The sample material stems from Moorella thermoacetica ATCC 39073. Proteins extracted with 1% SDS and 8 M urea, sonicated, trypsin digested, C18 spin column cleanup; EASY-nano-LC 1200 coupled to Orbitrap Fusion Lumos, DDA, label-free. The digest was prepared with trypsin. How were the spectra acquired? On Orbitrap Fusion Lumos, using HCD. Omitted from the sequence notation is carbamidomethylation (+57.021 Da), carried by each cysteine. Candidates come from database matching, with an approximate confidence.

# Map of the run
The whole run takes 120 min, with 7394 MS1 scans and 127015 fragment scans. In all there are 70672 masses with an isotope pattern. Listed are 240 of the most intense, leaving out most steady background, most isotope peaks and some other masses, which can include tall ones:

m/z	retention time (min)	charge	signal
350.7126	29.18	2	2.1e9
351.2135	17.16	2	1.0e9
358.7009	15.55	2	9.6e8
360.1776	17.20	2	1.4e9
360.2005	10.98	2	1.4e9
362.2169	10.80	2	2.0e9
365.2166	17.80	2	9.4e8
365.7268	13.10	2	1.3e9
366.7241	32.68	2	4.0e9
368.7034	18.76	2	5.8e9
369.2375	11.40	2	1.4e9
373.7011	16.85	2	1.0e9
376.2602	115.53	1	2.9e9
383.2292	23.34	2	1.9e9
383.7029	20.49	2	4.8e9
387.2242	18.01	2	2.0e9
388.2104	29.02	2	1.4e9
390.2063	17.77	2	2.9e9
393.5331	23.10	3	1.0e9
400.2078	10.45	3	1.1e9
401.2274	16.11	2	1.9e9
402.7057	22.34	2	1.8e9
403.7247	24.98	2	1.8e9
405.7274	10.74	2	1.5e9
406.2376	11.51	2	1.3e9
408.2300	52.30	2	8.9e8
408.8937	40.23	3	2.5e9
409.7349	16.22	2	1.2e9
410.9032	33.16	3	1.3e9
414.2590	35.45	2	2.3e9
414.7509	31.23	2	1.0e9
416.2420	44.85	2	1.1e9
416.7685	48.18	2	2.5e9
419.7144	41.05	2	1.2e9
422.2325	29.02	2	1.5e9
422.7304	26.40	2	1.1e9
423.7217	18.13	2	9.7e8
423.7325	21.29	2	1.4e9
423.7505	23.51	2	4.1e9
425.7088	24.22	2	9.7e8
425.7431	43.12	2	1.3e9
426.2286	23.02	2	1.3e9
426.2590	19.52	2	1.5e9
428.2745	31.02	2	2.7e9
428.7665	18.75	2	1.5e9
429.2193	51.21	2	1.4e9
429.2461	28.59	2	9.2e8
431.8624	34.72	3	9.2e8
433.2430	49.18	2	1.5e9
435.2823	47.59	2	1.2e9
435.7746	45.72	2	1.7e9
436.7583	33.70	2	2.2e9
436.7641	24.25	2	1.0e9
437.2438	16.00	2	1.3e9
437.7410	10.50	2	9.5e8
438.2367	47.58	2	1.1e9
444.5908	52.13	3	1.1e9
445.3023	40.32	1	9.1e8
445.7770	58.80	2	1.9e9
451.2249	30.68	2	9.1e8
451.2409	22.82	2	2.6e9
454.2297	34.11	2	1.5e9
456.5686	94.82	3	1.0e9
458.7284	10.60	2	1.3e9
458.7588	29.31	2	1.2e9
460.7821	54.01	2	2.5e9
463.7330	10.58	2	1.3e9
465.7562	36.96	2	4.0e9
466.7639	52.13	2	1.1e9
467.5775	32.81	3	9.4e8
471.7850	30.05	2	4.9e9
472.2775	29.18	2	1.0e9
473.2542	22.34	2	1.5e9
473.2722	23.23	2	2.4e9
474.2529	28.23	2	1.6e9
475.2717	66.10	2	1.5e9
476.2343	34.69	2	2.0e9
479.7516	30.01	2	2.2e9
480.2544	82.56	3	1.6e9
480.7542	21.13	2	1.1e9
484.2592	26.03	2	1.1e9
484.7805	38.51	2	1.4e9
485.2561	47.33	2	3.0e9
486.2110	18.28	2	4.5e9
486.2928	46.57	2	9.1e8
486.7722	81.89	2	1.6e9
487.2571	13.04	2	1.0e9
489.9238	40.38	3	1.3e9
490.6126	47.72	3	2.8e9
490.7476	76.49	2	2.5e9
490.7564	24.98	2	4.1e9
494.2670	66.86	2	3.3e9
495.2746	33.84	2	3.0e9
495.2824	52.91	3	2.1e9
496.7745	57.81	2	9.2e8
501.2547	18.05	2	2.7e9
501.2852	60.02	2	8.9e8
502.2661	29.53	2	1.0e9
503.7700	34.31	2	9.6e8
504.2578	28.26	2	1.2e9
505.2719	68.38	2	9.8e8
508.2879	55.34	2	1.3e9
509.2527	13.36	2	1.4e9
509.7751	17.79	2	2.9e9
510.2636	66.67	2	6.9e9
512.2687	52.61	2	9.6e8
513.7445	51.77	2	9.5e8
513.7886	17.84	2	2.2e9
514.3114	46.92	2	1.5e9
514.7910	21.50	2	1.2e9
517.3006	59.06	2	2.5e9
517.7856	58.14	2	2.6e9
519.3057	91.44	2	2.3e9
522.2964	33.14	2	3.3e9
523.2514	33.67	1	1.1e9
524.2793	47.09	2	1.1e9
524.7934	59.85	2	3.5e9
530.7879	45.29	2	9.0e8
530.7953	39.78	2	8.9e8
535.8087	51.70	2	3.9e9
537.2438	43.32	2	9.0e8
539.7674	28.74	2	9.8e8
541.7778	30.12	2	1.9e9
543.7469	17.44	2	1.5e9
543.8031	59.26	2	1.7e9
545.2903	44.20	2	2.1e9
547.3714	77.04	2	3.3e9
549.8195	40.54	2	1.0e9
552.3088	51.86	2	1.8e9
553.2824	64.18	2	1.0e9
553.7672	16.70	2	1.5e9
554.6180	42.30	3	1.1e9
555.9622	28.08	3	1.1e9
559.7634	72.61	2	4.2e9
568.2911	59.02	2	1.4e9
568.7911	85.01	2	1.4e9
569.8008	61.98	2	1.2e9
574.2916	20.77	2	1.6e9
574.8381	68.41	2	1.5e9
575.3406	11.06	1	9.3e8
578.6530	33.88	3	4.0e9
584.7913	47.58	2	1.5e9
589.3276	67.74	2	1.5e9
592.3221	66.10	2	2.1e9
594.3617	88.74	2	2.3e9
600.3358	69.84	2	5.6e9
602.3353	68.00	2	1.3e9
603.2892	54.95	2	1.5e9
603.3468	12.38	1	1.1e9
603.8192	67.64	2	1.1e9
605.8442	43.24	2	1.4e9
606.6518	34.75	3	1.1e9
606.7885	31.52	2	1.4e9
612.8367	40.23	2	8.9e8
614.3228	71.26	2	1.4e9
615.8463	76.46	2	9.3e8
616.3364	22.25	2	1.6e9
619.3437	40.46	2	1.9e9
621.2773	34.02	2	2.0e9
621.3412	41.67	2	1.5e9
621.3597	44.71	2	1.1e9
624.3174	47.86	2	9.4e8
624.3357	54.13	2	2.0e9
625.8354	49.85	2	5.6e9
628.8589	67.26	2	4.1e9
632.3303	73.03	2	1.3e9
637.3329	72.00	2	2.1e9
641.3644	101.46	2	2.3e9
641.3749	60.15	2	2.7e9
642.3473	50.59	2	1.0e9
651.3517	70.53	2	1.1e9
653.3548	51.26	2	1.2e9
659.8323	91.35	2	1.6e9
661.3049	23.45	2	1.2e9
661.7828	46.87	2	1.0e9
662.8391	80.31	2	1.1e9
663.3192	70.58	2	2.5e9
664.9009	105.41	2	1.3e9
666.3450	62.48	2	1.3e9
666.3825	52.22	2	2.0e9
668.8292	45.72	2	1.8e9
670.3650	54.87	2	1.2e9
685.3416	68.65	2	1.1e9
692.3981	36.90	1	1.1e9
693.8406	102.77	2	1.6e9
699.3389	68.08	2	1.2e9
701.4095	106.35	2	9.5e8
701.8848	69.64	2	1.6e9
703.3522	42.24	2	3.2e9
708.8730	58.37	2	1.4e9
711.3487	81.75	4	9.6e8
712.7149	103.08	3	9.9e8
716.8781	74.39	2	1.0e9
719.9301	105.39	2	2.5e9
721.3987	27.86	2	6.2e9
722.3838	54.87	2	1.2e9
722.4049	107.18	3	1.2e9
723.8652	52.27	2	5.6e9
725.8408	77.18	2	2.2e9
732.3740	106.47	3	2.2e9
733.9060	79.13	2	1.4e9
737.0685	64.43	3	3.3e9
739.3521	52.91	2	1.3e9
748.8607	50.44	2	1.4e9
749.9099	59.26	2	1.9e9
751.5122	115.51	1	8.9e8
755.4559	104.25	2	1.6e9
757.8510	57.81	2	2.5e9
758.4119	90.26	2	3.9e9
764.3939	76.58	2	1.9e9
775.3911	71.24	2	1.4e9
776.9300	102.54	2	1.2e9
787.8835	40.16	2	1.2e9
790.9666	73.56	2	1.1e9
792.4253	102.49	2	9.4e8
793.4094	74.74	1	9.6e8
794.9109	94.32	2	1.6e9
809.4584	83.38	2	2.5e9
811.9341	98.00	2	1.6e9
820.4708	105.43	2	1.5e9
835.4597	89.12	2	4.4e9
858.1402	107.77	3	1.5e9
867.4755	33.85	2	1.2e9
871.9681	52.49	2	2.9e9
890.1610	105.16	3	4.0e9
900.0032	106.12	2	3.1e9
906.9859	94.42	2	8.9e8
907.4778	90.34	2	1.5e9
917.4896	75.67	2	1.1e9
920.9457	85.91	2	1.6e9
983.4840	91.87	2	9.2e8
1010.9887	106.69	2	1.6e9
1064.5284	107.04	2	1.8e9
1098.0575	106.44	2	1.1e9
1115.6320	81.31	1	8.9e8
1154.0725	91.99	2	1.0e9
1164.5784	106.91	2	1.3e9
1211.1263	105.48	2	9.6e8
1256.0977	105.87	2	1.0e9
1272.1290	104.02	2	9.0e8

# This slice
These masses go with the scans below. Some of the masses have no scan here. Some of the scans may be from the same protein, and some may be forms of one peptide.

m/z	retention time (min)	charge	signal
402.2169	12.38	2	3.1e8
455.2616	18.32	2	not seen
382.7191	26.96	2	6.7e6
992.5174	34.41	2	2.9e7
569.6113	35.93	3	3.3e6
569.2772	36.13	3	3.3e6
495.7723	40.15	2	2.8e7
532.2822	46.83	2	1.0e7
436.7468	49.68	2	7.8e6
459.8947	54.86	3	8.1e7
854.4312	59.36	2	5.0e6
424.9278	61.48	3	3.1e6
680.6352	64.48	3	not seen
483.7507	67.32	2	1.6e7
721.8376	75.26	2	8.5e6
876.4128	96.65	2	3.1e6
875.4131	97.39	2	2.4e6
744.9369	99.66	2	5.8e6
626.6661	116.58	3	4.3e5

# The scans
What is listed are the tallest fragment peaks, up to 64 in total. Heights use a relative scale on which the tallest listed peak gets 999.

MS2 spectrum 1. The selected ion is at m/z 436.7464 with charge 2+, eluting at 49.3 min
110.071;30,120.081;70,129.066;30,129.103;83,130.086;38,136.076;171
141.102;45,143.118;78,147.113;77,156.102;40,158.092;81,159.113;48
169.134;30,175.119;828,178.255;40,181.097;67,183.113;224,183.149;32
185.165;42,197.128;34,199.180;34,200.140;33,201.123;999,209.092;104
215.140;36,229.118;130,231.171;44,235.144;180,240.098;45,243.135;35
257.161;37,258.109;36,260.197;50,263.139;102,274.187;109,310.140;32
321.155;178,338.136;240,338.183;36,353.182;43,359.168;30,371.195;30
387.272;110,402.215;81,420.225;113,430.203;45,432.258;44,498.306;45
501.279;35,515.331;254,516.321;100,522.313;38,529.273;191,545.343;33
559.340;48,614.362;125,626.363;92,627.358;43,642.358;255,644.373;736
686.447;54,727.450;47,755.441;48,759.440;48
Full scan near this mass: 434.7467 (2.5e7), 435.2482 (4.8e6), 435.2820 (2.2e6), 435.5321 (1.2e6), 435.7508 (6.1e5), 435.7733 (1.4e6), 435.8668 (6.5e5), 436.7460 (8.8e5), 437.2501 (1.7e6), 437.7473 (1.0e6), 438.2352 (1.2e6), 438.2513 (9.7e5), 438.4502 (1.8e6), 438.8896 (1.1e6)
Shortlist:
1. DIEQLVR, 90%
What each peak is:
* 158.092 = y1-NH3
* 175.119 = y1
* 201.123 = a2
* 215.140 = internal IE-CO
* 229.118 = b2
* 240.098 = internal EQ-H2O
* 243.135 = internal IE
* 257.161 = y2-NH3
* 258.109 = internal EQ
* 274.187 = y2
* 353.182 = internal IEQ-H2O
* 371.195 = internal IEQ
* 387.272 = y3
* 498.306 = y4-NH3
* 515.331 = y4
* 626.363 = y5-H2O
* 644.373 = y5

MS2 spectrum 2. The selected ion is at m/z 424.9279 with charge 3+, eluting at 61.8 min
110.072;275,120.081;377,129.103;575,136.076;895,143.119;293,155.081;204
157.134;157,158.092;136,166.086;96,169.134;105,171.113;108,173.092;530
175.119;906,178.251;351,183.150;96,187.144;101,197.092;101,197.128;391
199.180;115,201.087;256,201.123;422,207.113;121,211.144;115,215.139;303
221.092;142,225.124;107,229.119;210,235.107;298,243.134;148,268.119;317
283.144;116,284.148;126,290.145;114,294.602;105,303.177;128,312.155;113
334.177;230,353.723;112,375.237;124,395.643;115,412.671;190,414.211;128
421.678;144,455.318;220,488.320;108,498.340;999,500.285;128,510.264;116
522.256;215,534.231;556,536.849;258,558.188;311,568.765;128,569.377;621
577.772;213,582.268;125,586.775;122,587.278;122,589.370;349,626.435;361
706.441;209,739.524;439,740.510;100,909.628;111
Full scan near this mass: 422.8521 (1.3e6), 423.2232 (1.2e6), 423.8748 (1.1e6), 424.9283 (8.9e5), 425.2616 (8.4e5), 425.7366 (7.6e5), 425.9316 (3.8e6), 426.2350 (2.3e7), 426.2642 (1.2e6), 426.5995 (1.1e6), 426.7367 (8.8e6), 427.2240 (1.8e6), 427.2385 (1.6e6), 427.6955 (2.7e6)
Shortlist:
1. AEYGLLKPILR, 99%
What each peak is:
* 136.076 = imm(Y)
* 158.092 = y1-NH3
* 173.092 = a2
* 175.119 = y1
* 201.087 = b2
* 334.177 = internal YGL
* 455.318 = y8^2
* 498.340 = y4
* 536.849 = y9^2
* 626.435 = y5
* 739.524 = y6
* 909.628 = y8

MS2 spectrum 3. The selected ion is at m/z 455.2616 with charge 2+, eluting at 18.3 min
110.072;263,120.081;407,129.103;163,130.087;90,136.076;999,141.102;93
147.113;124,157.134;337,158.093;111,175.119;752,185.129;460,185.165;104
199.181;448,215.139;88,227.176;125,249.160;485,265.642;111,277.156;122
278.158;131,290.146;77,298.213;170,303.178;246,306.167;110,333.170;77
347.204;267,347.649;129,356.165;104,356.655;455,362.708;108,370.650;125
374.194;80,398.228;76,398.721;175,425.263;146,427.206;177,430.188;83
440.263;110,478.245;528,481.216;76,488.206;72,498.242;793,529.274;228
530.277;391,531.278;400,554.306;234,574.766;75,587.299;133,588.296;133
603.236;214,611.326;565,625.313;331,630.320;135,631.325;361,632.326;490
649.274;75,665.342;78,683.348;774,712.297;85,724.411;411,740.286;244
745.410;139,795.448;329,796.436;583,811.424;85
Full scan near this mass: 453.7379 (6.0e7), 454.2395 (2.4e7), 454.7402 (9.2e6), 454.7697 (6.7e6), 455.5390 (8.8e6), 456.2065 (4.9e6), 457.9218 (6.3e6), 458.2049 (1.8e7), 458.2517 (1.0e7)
Shortlist:
1. ILEEHLR, 99%
What each peak is:
* 110.072 = imm(H)
* 158.093 = y1-NH3
* 175.119 = y1
* 199.181 = a2
* 227.176 = b2
* 333.170 = y5-H2O^2
* 398.721 = y6^2
* 425.263 = y3
* 554.306 = y4
* 665.342 = y5-H2O
* 683.348 = y5
* 796.436 = y6
Looks chimeric with: IALIAHDR/2 at m/z 454.77, with b2 185.129, y2 290.146, b3 298.213, y3 427.206, y4 498.242, y5 611.326, y6 724.411, y7 795.448

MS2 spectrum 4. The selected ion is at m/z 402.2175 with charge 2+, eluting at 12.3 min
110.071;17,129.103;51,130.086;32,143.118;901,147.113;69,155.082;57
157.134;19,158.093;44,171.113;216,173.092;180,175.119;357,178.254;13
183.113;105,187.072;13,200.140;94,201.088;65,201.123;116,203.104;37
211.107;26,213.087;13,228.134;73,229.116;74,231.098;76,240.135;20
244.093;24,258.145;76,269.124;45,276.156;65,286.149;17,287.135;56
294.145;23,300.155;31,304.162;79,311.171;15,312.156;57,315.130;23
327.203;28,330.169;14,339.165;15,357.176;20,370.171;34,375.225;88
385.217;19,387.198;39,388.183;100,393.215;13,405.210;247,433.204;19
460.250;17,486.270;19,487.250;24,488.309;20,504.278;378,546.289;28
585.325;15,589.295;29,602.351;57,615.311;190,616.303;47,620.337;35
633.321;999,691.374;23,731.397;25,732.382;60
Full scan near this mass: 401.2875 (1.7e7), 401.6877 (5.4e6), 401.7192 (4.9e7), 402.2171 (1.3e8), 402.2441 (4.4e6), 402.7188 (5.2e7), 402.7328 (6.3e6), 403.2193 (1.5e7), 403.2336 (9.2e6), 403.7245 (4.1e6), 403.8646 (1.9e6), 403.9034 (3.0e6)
Shortlist: no peptide assigned
Several fragments fit a peptide of similar m/z: AENIVEK/2 at m/z 401.72, with y1 147.113, b2 201.088, y2 276.156, b3 315.130, y3 375.225, y4 488.309, y5 602.351, y6 731.397

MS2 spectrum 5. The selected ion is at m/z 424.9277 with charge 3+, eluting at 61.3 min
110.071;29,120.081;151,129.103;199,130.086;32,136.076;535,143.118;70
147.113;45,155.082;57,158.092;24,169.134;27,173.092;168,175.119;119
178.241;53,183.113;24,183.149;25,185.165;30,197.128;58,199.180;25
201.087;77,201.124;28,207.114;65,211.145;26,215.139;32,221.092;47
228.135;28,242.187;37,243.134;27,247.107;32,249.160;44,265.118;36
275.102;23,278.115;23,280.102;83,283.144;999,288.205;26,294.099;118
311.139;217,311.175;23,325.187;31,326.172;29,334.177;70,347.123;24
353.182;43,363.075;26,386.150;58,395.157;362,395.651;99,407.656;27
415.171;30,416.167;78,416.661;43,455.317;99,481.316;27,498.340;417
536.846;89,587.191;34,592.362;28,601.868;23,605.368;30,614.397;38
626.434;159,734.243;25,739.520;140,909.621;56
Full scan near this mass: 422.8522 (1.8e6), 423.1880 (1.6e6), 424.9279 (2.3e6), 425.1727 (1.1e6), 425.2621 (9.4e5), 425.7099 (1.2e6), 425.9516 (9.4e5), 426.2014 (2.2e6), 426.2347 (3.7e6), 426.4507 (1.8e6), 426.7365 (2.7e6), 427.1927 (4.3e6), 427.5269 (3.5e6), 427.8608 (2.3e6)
The same precursor as scan 2. Shared peaks include that scan's b2, y1, y4, y5, y6, y8, y8^2 and y9^2.
Shortlist:
1. AEYGLLKPILR, 99%
What each peak is:
* 136.076 = imm(Y)
* 158.092 = y1-NH3
* 173.092 = a2
* 175.119 = y1
* 201.087 = b2
* 288.205 = y2
* 334.177 = internal YGL
* 455.317 = y8^2
* 481.316 = y4-NH3
* 498.340 = y4
* 536.846 = y9^2
* 592.362 = y10-H2O^2
* 626.434 = y5
* 739.520 = y6
* 909.621 = y8

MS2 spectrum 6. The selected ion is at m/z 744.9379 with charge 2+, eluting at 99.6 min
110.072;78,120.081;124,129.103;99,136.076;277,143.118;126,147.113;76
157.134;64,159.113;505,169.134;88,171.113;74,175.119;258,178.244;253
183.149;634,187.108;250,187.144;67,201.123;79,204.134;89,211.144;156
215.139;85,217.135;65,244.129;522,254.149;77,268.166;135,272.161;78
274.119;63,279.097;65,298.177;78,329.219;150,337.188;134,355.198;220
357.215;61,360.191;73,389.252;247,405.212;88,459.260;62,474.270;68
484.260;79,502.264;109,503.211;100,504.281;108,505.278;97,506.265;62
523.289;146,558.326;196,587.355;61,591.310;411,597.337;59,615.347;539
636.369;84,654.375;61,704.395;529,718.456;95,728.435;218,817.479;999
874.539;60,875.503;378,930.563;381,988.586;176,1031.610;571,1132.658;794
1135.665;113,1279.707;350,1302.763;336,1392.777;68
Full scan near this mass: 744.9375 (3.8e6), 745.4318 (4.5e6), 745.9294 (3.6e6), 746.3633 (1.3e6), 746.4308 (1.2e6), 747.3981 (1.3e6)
Shortlist:
1. SVGLTTILLSDTIR, 99%
What each peak is:
* 143.118 = internal GL-CO
* 159.113 = a2
* 171.113 = internal GL
* 175.119 = y1
* 187.108 = b2
* 187.144 = internal LT-CO
* 201.123 = internal LS
* 215.139 = internal LT
* 244.129 = b3
* 254.149 = internal GLT-H2O
* 272.161 = internal GLT
* 329.219 = a4
* 357.215 = b4
* 389.252 = y3
* 504.281 = y4
* 591.310 = y5
* 704.395 = y6
* 817.479 = y7
* 930.563 = y8
* 1031.610 = y9
* 1132.658 = y10
* 1302.763 = y12

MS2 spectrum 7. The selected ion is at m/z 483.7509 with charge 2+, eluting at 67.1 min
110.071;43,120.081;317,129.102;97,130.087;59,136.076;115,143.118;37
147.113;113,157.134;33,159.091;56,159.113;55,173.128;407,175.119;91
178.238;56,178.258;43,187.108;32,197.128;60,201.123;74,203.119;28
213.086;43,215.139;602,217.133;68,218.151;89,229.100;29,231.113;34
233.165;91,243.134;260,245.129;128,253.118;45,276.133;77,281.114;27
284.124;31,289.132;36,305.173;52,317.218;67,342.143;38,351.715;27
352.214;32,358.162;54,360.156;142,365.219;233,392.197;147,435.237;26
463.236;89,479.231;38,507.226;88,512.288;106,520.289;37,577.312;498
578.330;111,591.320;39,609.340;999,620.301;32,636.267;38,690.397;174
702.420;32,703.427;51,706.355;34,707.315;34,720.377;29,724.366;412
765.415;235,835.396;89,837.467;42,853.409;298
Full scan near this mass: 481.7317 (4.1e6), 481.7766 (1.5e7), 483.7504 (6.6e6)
Shortlist:
1. LEDPFFAK, 99%
What each peak is:
* 120.081 = imm(F)
* 129.102 = y1-H2O
* 130.087 = y1-NH3
* 147.113 = y1
* 201.123 = y2-NH3
* 213.086 = internal DP
* 215.139 = a2
* 217.133 = internal PF-CO
* 218.151 = y2
* 243.134 = b2
* 245.129 = internal PF
* 305.173 = y5^2
* 358.162 = b3
* 360.156 = internal DPF
* 365.219 = y3
* 392.197 = internal PFF
* 463.236 = internal PFFA
* 507.226 = internal DPFF
* 512.288 = y4
* 609.340 = y5
* 706.355 = y6-H2O
* 724.366 = y6
* 835.396 = y7-H2O
* 853.409 = y7
Looks chimeric with: GAFIGLTMR/2 at m/z 483.27, with y1 175.119, b3 276.133, y4 520.289, y5 577.312, y6 690.397, y7 837.467

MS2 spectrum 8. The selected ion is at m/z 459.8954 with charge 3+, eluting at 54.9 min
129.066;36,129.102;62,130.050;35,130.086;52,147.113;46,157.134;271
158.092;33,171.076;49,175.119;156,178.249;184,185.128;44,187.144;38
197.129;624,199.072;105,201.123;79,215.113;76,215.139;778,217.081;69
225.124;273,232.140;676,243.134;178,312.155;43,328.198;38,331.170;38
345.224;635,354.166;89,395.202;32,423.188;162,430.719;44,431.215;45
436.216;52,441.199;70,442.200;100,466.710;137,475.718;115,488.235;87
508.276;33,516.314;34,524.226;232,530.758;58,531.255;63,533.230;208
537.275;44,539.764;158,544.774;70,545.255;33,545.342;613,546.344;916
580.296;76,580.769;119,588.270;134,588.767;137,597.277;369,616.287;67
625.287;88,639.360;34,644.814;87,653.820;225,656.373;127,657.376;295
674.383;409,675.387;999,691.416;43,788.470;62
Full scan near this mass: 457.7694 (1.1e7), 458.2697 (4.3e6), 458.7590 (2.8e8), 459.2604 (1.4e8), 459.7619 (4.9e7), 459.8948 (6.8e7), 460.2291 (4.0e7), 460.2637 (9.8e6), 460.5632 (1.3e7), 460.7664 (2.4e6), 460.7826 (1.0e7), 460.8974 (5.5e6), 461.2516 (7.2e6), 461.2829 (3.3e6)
Shortlist: no reliable match

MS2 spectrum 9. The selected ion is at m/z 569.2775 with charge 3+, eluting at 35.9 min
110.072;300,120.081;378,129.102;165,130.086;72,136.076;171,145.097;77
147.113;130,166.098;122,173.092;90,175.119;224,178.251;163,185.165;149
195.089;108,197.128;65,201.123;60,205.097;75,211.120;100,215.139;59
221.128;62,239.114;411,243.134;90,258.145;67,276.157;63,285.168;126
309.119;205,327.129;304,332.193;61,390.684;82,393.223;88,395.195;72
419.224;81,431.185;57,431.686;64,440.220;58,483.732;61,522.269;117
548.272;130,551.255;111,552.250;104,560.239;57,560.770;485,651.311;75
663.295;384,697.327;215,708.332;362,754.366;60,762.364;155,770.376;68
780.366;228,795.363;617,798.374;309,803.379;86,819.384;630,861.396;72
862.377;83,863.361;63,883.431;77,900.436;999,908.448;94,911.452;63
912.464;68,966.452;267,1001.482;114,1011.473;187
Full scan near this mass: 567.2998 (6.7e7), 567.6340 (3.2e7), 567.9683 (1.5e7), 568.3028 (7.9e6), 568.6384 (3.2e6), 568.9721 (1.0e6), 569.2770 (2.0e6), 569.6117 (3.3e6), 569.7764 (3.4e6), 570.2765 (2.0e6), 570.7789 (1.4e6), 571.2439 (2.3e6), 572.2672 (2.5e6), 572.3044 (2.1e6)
Shortlist:
1. RQPGEETLSGEEAFR, 99%
What each peak is:
* 120.081 = imm(F)
* 175.119 = y1
* 211.120 = b4-H2O^2
* 258.145 = internal LSG
* 285.168 = b2
* 390.684 = b7-H2O^2
* 393.223 = y3
* 522.269 = y4
* 551.255 = b5-NH3
* 560.770 = y10-H2O^2
* 651.311 = y5
* 697.327 = b6
* 708.332 = y6
* 770.376 = a7
* 780.366 = b7-H2O
* 795.363 = y7
* 798.374 = b7
* 908.448 = y8
* 911.452 = b8

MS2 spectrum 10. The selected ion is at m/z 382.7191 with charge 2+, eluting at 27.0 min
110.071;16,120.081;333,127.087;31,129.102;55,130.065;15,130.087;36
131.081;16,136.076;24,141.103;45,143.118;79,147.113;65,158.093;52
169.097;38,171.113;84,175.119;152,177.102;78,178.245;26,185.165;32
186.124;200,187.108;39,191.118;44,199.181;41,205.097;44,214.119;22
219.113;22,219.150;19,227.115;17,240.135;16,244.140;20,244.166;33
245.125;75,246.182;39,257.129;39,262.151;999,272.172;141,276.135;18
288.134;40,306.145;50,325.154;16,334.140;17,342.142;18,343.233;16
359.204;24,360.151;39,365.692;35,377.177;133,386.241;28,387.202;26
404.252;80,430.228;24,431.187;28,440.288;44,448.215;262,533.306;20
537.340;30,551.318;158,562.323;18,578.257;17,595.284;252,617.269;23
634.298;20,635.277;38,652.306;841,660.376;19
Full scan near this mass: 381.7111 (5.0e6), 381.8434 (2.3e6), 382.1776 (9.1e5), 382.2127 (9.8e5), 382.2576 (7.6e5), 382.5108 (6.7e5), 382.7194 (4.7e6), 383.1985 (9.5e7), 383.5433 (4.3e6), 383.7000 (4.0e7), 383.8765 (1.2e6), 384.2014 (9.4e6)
Shortlist:
1. NVFGTVK, 98%
What each peak is:
* 120.081 = imm(F)
* 129.102 = y1-H2O
* 130.087 = y1-NH3
* 147.113 = y1
* 186.124 = a2
* 214.119 = b2
* 246.182 = y2
* 386.241 = y4-H2O
* 404.252 = y4
* 533.306 = y5-H2O
* 551.318 = y5
Looks chimeric with: LGFADSR/2 at m/z 383.20, with b2 171.113, y1 175.119, y2 262.151, y3 377.177, y4 448.215, y5 595.284, y6 652.306

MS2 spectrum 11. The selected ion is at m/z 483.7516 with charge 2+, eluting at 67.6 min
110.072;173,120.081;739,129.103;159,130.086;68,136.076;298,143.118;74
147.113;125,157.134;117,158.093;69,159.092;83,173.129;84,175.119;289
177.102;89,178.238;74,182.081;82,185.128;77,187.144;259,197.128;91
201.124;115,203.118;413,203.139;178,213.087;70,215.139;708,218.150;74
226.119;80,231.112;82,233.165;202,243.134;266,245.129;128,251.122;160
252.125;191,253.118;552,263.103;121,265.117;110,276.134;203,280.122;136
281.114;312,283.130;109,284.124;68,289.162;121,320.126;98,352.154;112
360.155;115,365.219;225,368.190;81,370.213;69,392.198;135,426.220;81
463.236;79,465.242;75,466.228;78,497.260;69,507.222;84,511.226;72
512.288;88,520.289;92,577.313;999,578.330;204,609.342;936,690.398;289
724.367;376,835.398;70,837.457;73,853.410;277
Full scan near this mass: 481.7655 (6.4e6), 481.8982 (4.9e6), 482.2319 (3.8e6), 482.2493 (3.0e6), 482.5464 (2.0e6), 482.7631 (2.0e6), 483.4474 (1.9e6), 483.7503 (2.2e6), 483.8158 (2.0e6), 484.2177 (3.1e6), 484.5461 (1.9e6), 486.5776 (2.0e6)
The same precursor as scan 7 and at about the same time. Shared peaks include scan 7's b2, y1, y2, y3, y4, y5, y6 and y7.
Shortlist:
1. LEDPFFAK, 99%
What each peak is:
* 120.081 = imm(F)
* 129.103 = y1-H2O
* 130.086 = y1-NH3
* 147.113 = y1
* 201.124 = y2-NH3
* 215.139 = a2
* 218.150 = y2
* 243.134 = b2
* 360.155 = internal DPF
* 365.219 = y3
* 392.198 = internal PFF
* 463.236 = internal PFFA
* 507.222 = internal DPFF
* 512.288 = y4
* 609.342 = y5
* 724.367 = y6
* 835.398 = y7-H2O
* 853.410 = y7
Looks chimeric with: GAFIGLTMR/2 at m/z 483.27, with y1 175.119, b3 276.134, y4 520.289, y5 577.313, y6 690.398

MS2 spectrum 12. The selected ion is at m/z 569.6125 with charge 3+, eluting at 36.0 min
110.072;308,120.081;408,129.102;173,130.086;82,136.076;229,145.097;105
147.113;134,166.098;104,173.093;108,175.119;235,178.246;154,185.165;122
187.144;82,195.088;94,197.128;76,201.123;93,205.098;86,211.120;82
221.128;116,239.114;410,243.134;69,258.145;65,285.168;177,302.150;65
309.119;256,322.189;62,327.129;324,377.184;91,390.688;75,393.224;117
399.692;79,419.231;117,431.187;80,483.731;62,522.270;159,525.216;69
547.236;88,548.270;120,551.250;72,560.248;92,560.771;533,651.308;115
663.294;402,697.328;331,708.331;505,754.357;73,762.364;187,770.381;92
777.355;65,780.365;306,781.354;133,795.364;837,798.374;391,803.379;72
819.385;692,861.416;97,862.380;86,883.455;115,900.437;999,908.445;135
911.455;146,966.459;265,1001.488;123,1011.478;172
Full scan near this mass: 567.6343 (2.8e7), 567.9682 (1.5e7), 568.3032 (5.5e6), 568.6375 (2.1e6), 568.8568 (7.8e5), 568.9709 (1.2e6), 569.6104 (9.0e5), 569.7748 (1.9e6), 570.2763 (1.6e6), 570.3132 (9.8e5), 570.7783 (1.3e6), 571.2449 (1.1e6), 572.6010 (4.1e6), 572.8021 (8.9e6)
Shortlist:
1. RQPGEETLSGEEAFR picked at isotope +1, 99%
What each peak is:
* 120.081 = imm(F)
* 175.119 = y1
* 201.123 = internal LS
* 211.120 = b4-H2O^2
* 258.145 = internal LSG
* 285.168 = b2
* 322.189 = y2
* 390.688 = b7-H2O^2
* 393.224 = y3
* 399.692 = b7^2
* 522.270 = y4
* 551.250 = b5-NH3
* 560.771 = y10-H2O^2
* 651.308 = y5
* 697.328 = b6
* 708.331 = y6
* 770.381 = a7
* 777.355 = y7-H2O
* 780.365 = b7-H2O
* 781.354 = b7-NH3
* 795.364 = y7
* 798.374 = b7
* 908.445 = y8
* 911.455 = b8

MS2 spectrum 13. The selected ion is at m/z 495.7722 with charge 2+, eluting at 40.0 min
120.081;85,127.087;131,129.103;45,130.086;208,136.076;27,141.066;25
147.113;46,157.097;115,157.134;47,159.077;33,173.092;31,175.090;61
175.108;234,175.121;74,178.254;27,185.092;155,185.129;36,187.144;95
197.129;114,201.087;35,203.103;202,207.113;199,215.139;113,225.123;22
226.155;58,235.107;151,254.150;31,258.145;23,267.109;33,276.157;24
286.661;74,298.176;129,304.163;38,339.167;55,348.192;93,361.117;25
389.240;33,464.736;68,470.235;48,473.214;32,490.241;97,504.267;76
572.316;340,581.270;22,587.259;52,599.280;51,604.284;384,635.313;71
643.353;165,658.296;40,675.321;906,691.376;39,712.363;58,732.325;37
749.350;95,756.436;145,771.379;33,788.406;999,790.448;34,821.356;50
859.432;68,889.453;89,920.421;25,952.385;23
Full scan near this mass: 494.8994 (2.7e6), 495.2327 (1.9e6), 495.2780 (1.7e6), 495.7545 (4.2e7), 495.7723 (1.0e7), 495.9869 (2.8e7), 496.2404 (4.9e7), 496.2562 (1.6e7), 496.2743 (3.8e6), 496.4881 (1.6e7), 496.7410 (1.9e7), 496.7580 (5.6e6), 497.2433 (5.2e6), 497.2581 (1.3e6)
Shortlist:
1. SFLAPVSNR, 98%
What each peak is:
* 120.081 = imm(F)
* 175.121 = y1
* 207.113 = a2
* 235.107 = b2
* 286.661 = y5^2
* 348.192 = b3
* 572.316 = y5
* 643.353 = y6
* 756.436 = y7
Looks chimeric with: TTLANWER/2 at m/z 495.75, with b2 203.103, y2 304.163, y3 490.241, y4 604.284, y5 675.321, y6 788.406, y7 889.453

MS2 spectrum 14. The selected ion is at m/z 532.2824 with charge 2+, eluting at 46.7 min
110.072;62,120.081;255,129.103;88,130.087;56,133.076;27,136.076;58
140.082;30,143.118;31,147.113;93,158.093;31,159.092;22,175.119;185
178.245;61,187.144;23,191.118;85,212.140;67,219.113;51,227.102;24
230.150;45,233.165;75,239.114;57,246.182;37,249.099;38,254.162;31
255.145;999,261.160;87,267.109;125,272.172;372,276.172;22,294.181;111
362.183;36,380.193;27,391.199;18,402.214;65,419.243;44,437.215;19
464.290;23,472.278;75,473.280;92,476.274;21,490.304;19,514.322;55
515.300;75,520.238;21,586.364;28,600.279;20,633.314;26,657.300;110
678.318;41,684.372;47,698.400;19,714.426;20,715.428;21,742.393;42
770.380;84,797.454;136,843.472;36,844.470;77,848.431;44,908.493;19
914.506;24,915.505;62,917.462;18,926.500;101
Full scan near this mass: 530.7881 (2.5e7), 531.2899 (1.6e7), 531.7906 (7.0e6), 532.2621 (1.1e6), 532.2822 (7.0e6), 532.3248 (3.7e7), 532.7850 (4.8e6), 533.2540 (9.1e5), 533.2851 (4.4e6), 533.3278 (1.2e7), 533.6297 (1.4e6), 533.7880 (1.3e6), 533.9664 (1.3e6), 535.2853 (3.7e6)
Shortlist:
1. HEIGYGIFK, 99%
What each peak is:
* 110.072 = imm(H)
* 120.081 = imm(F)
* 129.103 = y1-H2O
* 130.087 = y1-NH3
* 136.076 = imm(Y)
* 147.113 = y1
* 219.113 = b4^2
* 239.114 = a2
* 249.099 = b2-H2O
* 267.109 = b2
* 276.172 = y2-H2O
* 294.181 = y2
* 362.183 = b3-H2O
* 380.193 = b3
* 391.199 = internal IGYG
* 437.215 = b4
* 464.290 = y4
* 600.279 = b5
* 657.300 = b6
* 684.372 = y6
* 742.393 = a7
* 770.380 = b7
* 797.454 = y7
* 908.493 = y8-H2O
* 917.462 = b8
* 926.500 = y8

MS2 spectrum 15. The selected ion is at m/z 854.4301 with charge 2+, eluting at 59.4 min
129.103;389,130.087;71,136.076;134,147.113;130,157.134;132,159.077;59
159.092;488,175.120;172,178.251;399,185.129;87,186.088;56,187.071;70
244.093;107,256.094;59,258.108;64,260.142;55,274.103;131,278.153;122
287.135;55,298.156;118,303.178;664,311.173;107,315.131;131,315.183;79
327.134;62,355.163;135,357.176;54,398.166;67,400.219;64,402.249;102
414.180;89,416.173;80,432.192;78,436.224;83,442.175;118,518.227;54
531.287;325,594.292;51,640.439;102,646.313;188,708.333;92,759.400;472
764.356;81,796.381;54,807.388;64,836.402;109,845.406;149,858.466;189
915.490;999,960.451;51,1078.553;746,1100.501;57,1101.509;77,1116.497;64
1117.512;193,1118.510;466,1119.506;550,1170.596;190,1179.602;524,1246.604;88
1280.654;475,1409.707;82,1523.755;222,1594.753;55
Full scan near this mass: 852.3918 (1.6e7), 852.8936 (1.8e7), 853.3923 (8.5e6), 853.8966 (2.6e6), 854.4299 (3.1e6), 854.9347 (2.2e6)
Shortlist:
1. IAGGETTYGVLDEQVR, 99%
What each peak is:
* 136.076 = imm(Y)
* 157.134 = a2
* 159.077 = internal GE-CO
* 175.120 = y1
* 185.129 = b2
* 186.088 = internal AGG
* 187.071 = internal GE
* 244.093 = internal GGE
* 258.108 = internal EQ
* 315.131 = internal AGGE
* 357.176 = internal EQV
* 402.249 = y3
* 531.287 = y4
* 646.313 = y5
* 759.400 = y6
* 858.466 = y7
* 915.490 = y8
* 1078.553 = y9
* 1179.602 = y10
* 1280.654 = y11
* 1409.707 = y12
* 1523.755 = y14
* 1594.753 = y15

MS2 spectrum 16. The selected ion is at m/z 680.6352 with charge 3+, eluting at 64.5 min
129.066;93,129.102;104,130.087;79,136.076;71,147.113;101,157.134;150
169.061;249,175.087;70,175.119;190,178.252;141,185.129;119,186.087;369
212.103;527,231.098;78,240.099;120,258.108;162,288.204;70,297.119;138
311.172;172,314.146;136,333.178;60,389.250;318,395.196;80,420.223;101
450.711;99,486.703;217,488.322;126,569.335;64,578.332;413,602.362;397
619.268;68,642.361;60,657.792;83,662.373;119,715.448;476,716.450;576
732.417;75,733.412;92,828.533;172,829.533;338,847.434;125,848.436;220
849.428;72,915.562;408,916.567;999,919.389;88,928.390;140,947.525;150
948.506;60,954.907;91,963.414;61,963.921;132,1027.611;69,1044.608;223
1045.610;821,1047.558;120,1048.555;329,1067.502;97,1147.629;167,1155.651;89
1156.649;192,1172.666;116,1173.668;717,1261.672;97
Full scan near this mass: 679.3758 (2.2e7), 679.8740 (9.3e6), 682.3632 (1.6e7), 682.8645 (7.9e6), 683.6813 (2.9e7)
Shortlist: unidentified
Several fragments fit a peptide of similar m/z: GQQESLLNVTIR/2 at m/z 679.37, with y1 175.119, b2 186.087, y2 288.204, b3 314.146, y3 389.250, y4 488.322, y5 602.362, y6 715.448, y7 828.533, y8 915.562, y9 1044.608, y10 1172.666

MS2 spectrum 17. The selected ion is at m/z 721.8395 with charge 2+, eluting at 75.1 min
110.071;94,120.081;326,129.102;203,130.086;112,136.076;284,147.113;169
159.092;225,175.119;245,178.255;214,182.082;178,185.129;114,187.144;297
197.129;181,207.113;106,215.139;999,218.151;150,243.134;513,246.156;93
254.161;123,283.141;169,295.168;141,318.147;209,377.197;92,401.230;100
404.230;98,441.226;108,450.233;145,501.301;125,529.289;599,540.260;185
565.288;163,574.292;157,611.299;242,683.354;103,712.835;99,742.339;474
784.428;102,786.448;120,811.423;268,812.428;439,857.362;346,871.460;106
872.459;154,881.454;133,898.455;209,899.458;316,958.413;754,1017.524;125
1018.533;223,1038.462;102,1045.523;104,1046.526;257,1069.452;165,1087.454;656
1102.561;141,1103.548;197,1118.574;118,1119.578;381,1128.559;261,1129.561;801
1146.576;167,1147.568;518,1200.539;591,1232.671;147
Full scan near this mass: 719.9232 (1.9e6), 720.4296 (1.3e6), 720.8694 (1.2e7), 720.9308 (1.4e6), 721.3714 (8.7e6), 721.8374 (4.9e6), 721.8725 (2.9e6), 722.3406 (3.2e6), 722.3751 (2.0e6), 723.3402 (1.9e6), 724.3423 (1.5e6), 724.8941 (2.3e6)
Shortlist:
1. EILETDMAYMAR, 99%
What each peak is:
* 136.076 = imm(Y)
* 175.119 = y1
* 215.139 = a2
* 243.134 = b2
* 246.156 = y2
* 377.197 = y3
* 540.260 = y4
* 611.299 = y5
* 712.835 = p-H2O^2
* 742.339 = y6
* 857.362 = y7
* 958.413 = y8
* 1069.452 = y9-H2O
* 1087.454 = y9
* 1200.539 = y10

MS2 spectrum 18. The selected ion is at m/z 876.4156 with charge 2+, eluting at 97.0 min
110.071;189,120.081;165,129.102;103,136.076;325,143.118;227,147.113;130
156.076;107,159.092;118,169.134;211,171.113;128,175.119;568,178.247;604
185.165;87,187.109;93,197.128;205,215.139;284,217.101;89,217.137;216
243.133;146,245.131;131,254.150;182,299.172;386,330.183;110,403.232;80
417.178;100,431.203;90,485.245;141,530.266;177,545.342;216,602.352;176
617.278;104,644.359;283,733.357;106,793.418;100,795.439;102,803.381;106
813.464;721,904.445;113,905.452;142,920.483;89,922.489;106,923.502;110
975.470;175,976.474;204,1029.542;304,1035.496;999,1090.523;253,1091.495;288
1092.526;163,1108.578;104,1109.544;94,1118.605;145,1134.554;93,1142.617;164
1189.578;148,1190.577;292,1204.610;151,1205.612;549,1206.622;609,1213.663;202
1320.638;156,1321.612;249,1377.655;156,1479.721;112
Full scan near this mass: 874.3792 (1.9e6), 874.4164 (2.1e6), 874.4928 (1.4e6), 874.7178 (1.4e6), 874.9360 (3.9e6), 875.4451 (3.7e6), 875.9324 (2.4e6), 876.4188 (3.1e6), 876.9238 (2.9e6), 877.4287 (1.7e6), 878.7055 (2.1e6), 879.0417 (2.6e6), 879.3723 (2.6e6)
Shortlist:
1. GIQMMVDAMEPQMIR picked at isotope +2, 99%
What each peak is:
* 143.118 = a2
* 171.113 = b2
* 175.119 = y1
* 299.172 = b3
* 530.266 = y4-NH3
* 644.359 = y5
* 904.445 = y7
* 905.452 = y7 13C
* 975.470 = y8
* 976.474 = y8 13C
* 1090.523 = y9
* 1189.578 = y10
* 1190.577 = y10 13C

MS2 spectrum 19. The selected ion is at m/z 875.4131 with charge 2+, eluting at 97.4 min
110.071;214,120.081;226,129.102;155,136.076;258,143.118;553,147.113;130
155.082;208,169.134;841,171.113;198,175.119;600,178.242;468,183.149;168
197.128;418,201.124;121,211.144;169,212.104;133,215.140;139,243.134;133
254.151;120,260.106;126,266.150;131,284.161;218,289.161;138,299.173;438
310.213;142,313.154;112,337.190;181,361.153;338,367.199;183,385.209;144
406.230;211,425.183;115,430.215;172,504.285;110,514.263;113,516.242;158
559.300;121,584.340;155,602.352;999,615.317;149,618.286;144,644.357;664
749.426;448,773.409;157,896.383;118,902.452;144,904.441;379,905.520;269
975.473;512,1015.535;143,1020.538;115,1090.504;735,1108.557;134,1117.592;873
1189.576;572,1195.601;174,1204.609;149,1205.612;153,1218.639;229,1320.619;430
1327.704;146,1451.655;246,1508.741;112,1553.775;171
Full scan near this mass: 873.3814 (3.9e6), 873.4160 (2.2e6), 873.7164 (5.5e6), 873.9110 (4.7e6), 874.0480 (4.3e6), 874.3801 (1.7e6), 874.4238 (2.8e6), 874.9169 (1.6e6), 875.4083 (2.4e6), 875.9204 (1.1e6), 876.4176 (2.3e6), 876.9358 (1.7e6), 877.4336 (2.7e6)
Shortlist:
1. GIQMMVDAMEPQMIR, 99%
What each peak is:
* 143.118 = a2
* 171.113 = b2
* 175.119 = y1
* 299.173 = b3
* 430.215 = b4
* 644.357 = y5
* 773.409 = y6
* 904.441 = y7
* 975.473 = y8
* 1090.504 = y9
* 1189.576 = y10
* 1320.619 = y11
* 1451.655 = y12

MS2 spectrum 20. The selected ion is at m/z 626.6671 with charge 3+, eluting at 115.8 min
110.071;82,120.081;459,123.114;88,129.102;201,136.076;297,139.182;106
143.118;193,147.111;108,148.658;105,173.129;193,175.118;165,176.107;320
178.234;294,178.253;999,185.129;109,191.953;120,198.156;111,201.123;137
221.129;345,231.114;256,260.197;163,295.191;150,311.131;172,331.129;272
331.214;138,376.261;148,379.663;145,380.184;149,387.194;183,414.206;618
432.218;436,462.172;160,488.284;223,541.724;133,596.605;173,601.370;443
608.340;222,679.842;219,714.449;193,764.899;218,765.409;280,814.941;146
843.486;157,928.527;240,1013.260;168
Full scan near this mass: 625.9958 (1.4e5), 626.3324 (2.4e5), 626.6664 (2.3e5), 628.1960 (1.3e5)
Shortlist: none found

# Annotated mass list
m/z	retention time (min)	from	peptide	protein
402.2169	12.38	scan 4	unknown	-
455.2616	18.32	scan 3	ILEEHLR	MotA/TolQ/ExbB proton channel (Q2RKE0)
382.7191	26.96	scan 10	NVFGTVK	MotA/TolQ/ExbB proton channel (Q2RKE0)
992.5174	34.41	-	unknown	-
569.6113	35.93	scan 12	RQPGEETLSGEEAFR picked at isotope +1	MotA/TolQ/ExbB proton channel (Q2RKE0)
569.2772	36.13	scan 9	RQPGEETLSGEEAFR	MotA/TolQ/ExbB proton channel (Q2RKE0)
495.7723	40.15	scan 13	SFLAPVSNR	MotA/TolQ/ExbB proton channel (Q2RKE0)
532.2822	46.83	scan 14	HEIGYGIFK	MotA/TolQ/ExbB proton channel (Q2RKE0)
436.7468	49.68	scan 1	DIEQLVR	UDP-N-acetylglucosamine 2-epimerase (Q2RKG6)
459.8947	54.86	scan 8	unknown	-
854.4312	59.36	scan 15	IAGGETTYGVLDEQVR	UDP-N-acetylglucosamine 2-epimerase (Q2RKG6)
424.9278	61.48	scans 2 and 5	AEYGLLKPILR	UDP-N-acetylglucosamine 2-epimerase (Q2RKG6)
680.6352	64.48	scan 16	unknown	-
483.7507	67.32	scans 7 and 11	LEDPFFAK	MotA/TolQ/ExbB proton channel (Q2RKE0)
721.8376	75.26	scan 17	EILETDMAYMAR	MotA/TolQ/ExbB proton channel (Q2RKE0)
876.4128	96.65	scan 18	GIQMMVDAMEPQMIR picked at isotope +2	MotA/TolQ/ExbB proton channel (Q2RKE0)
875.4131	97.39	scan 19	GIQMMVDAMEPQMIR	MotA/TolQ/ExbB proton channel (Q2RKE0)
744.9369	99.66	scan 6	SVGLTTILLSDTIR	UDP-N-acetylglucosamine 2-epimerase (Q2RKG6)
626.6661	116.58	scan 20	unknown	-

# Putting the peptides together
- Scans 1, 2, 5, 6 and 15: 4 peptides of UDP-N-acetylglucosamine 2-epimerase (Moth_0755, Q2RKG6). These scans cover residues 12-22, 78-91, 124-139 and 223-229 of its 400 residues.
- Scans 3, 7, 9, 10, 11, 12, 13, 14, 17, 18 and 19: 8 peptides of MotA/TolQ/ExbB proton channel (Moth_0781, Q2RKE0). These scans cover residues 60-66, 105-139, 141-149, 238-253 and 255-269 of its 272 residues.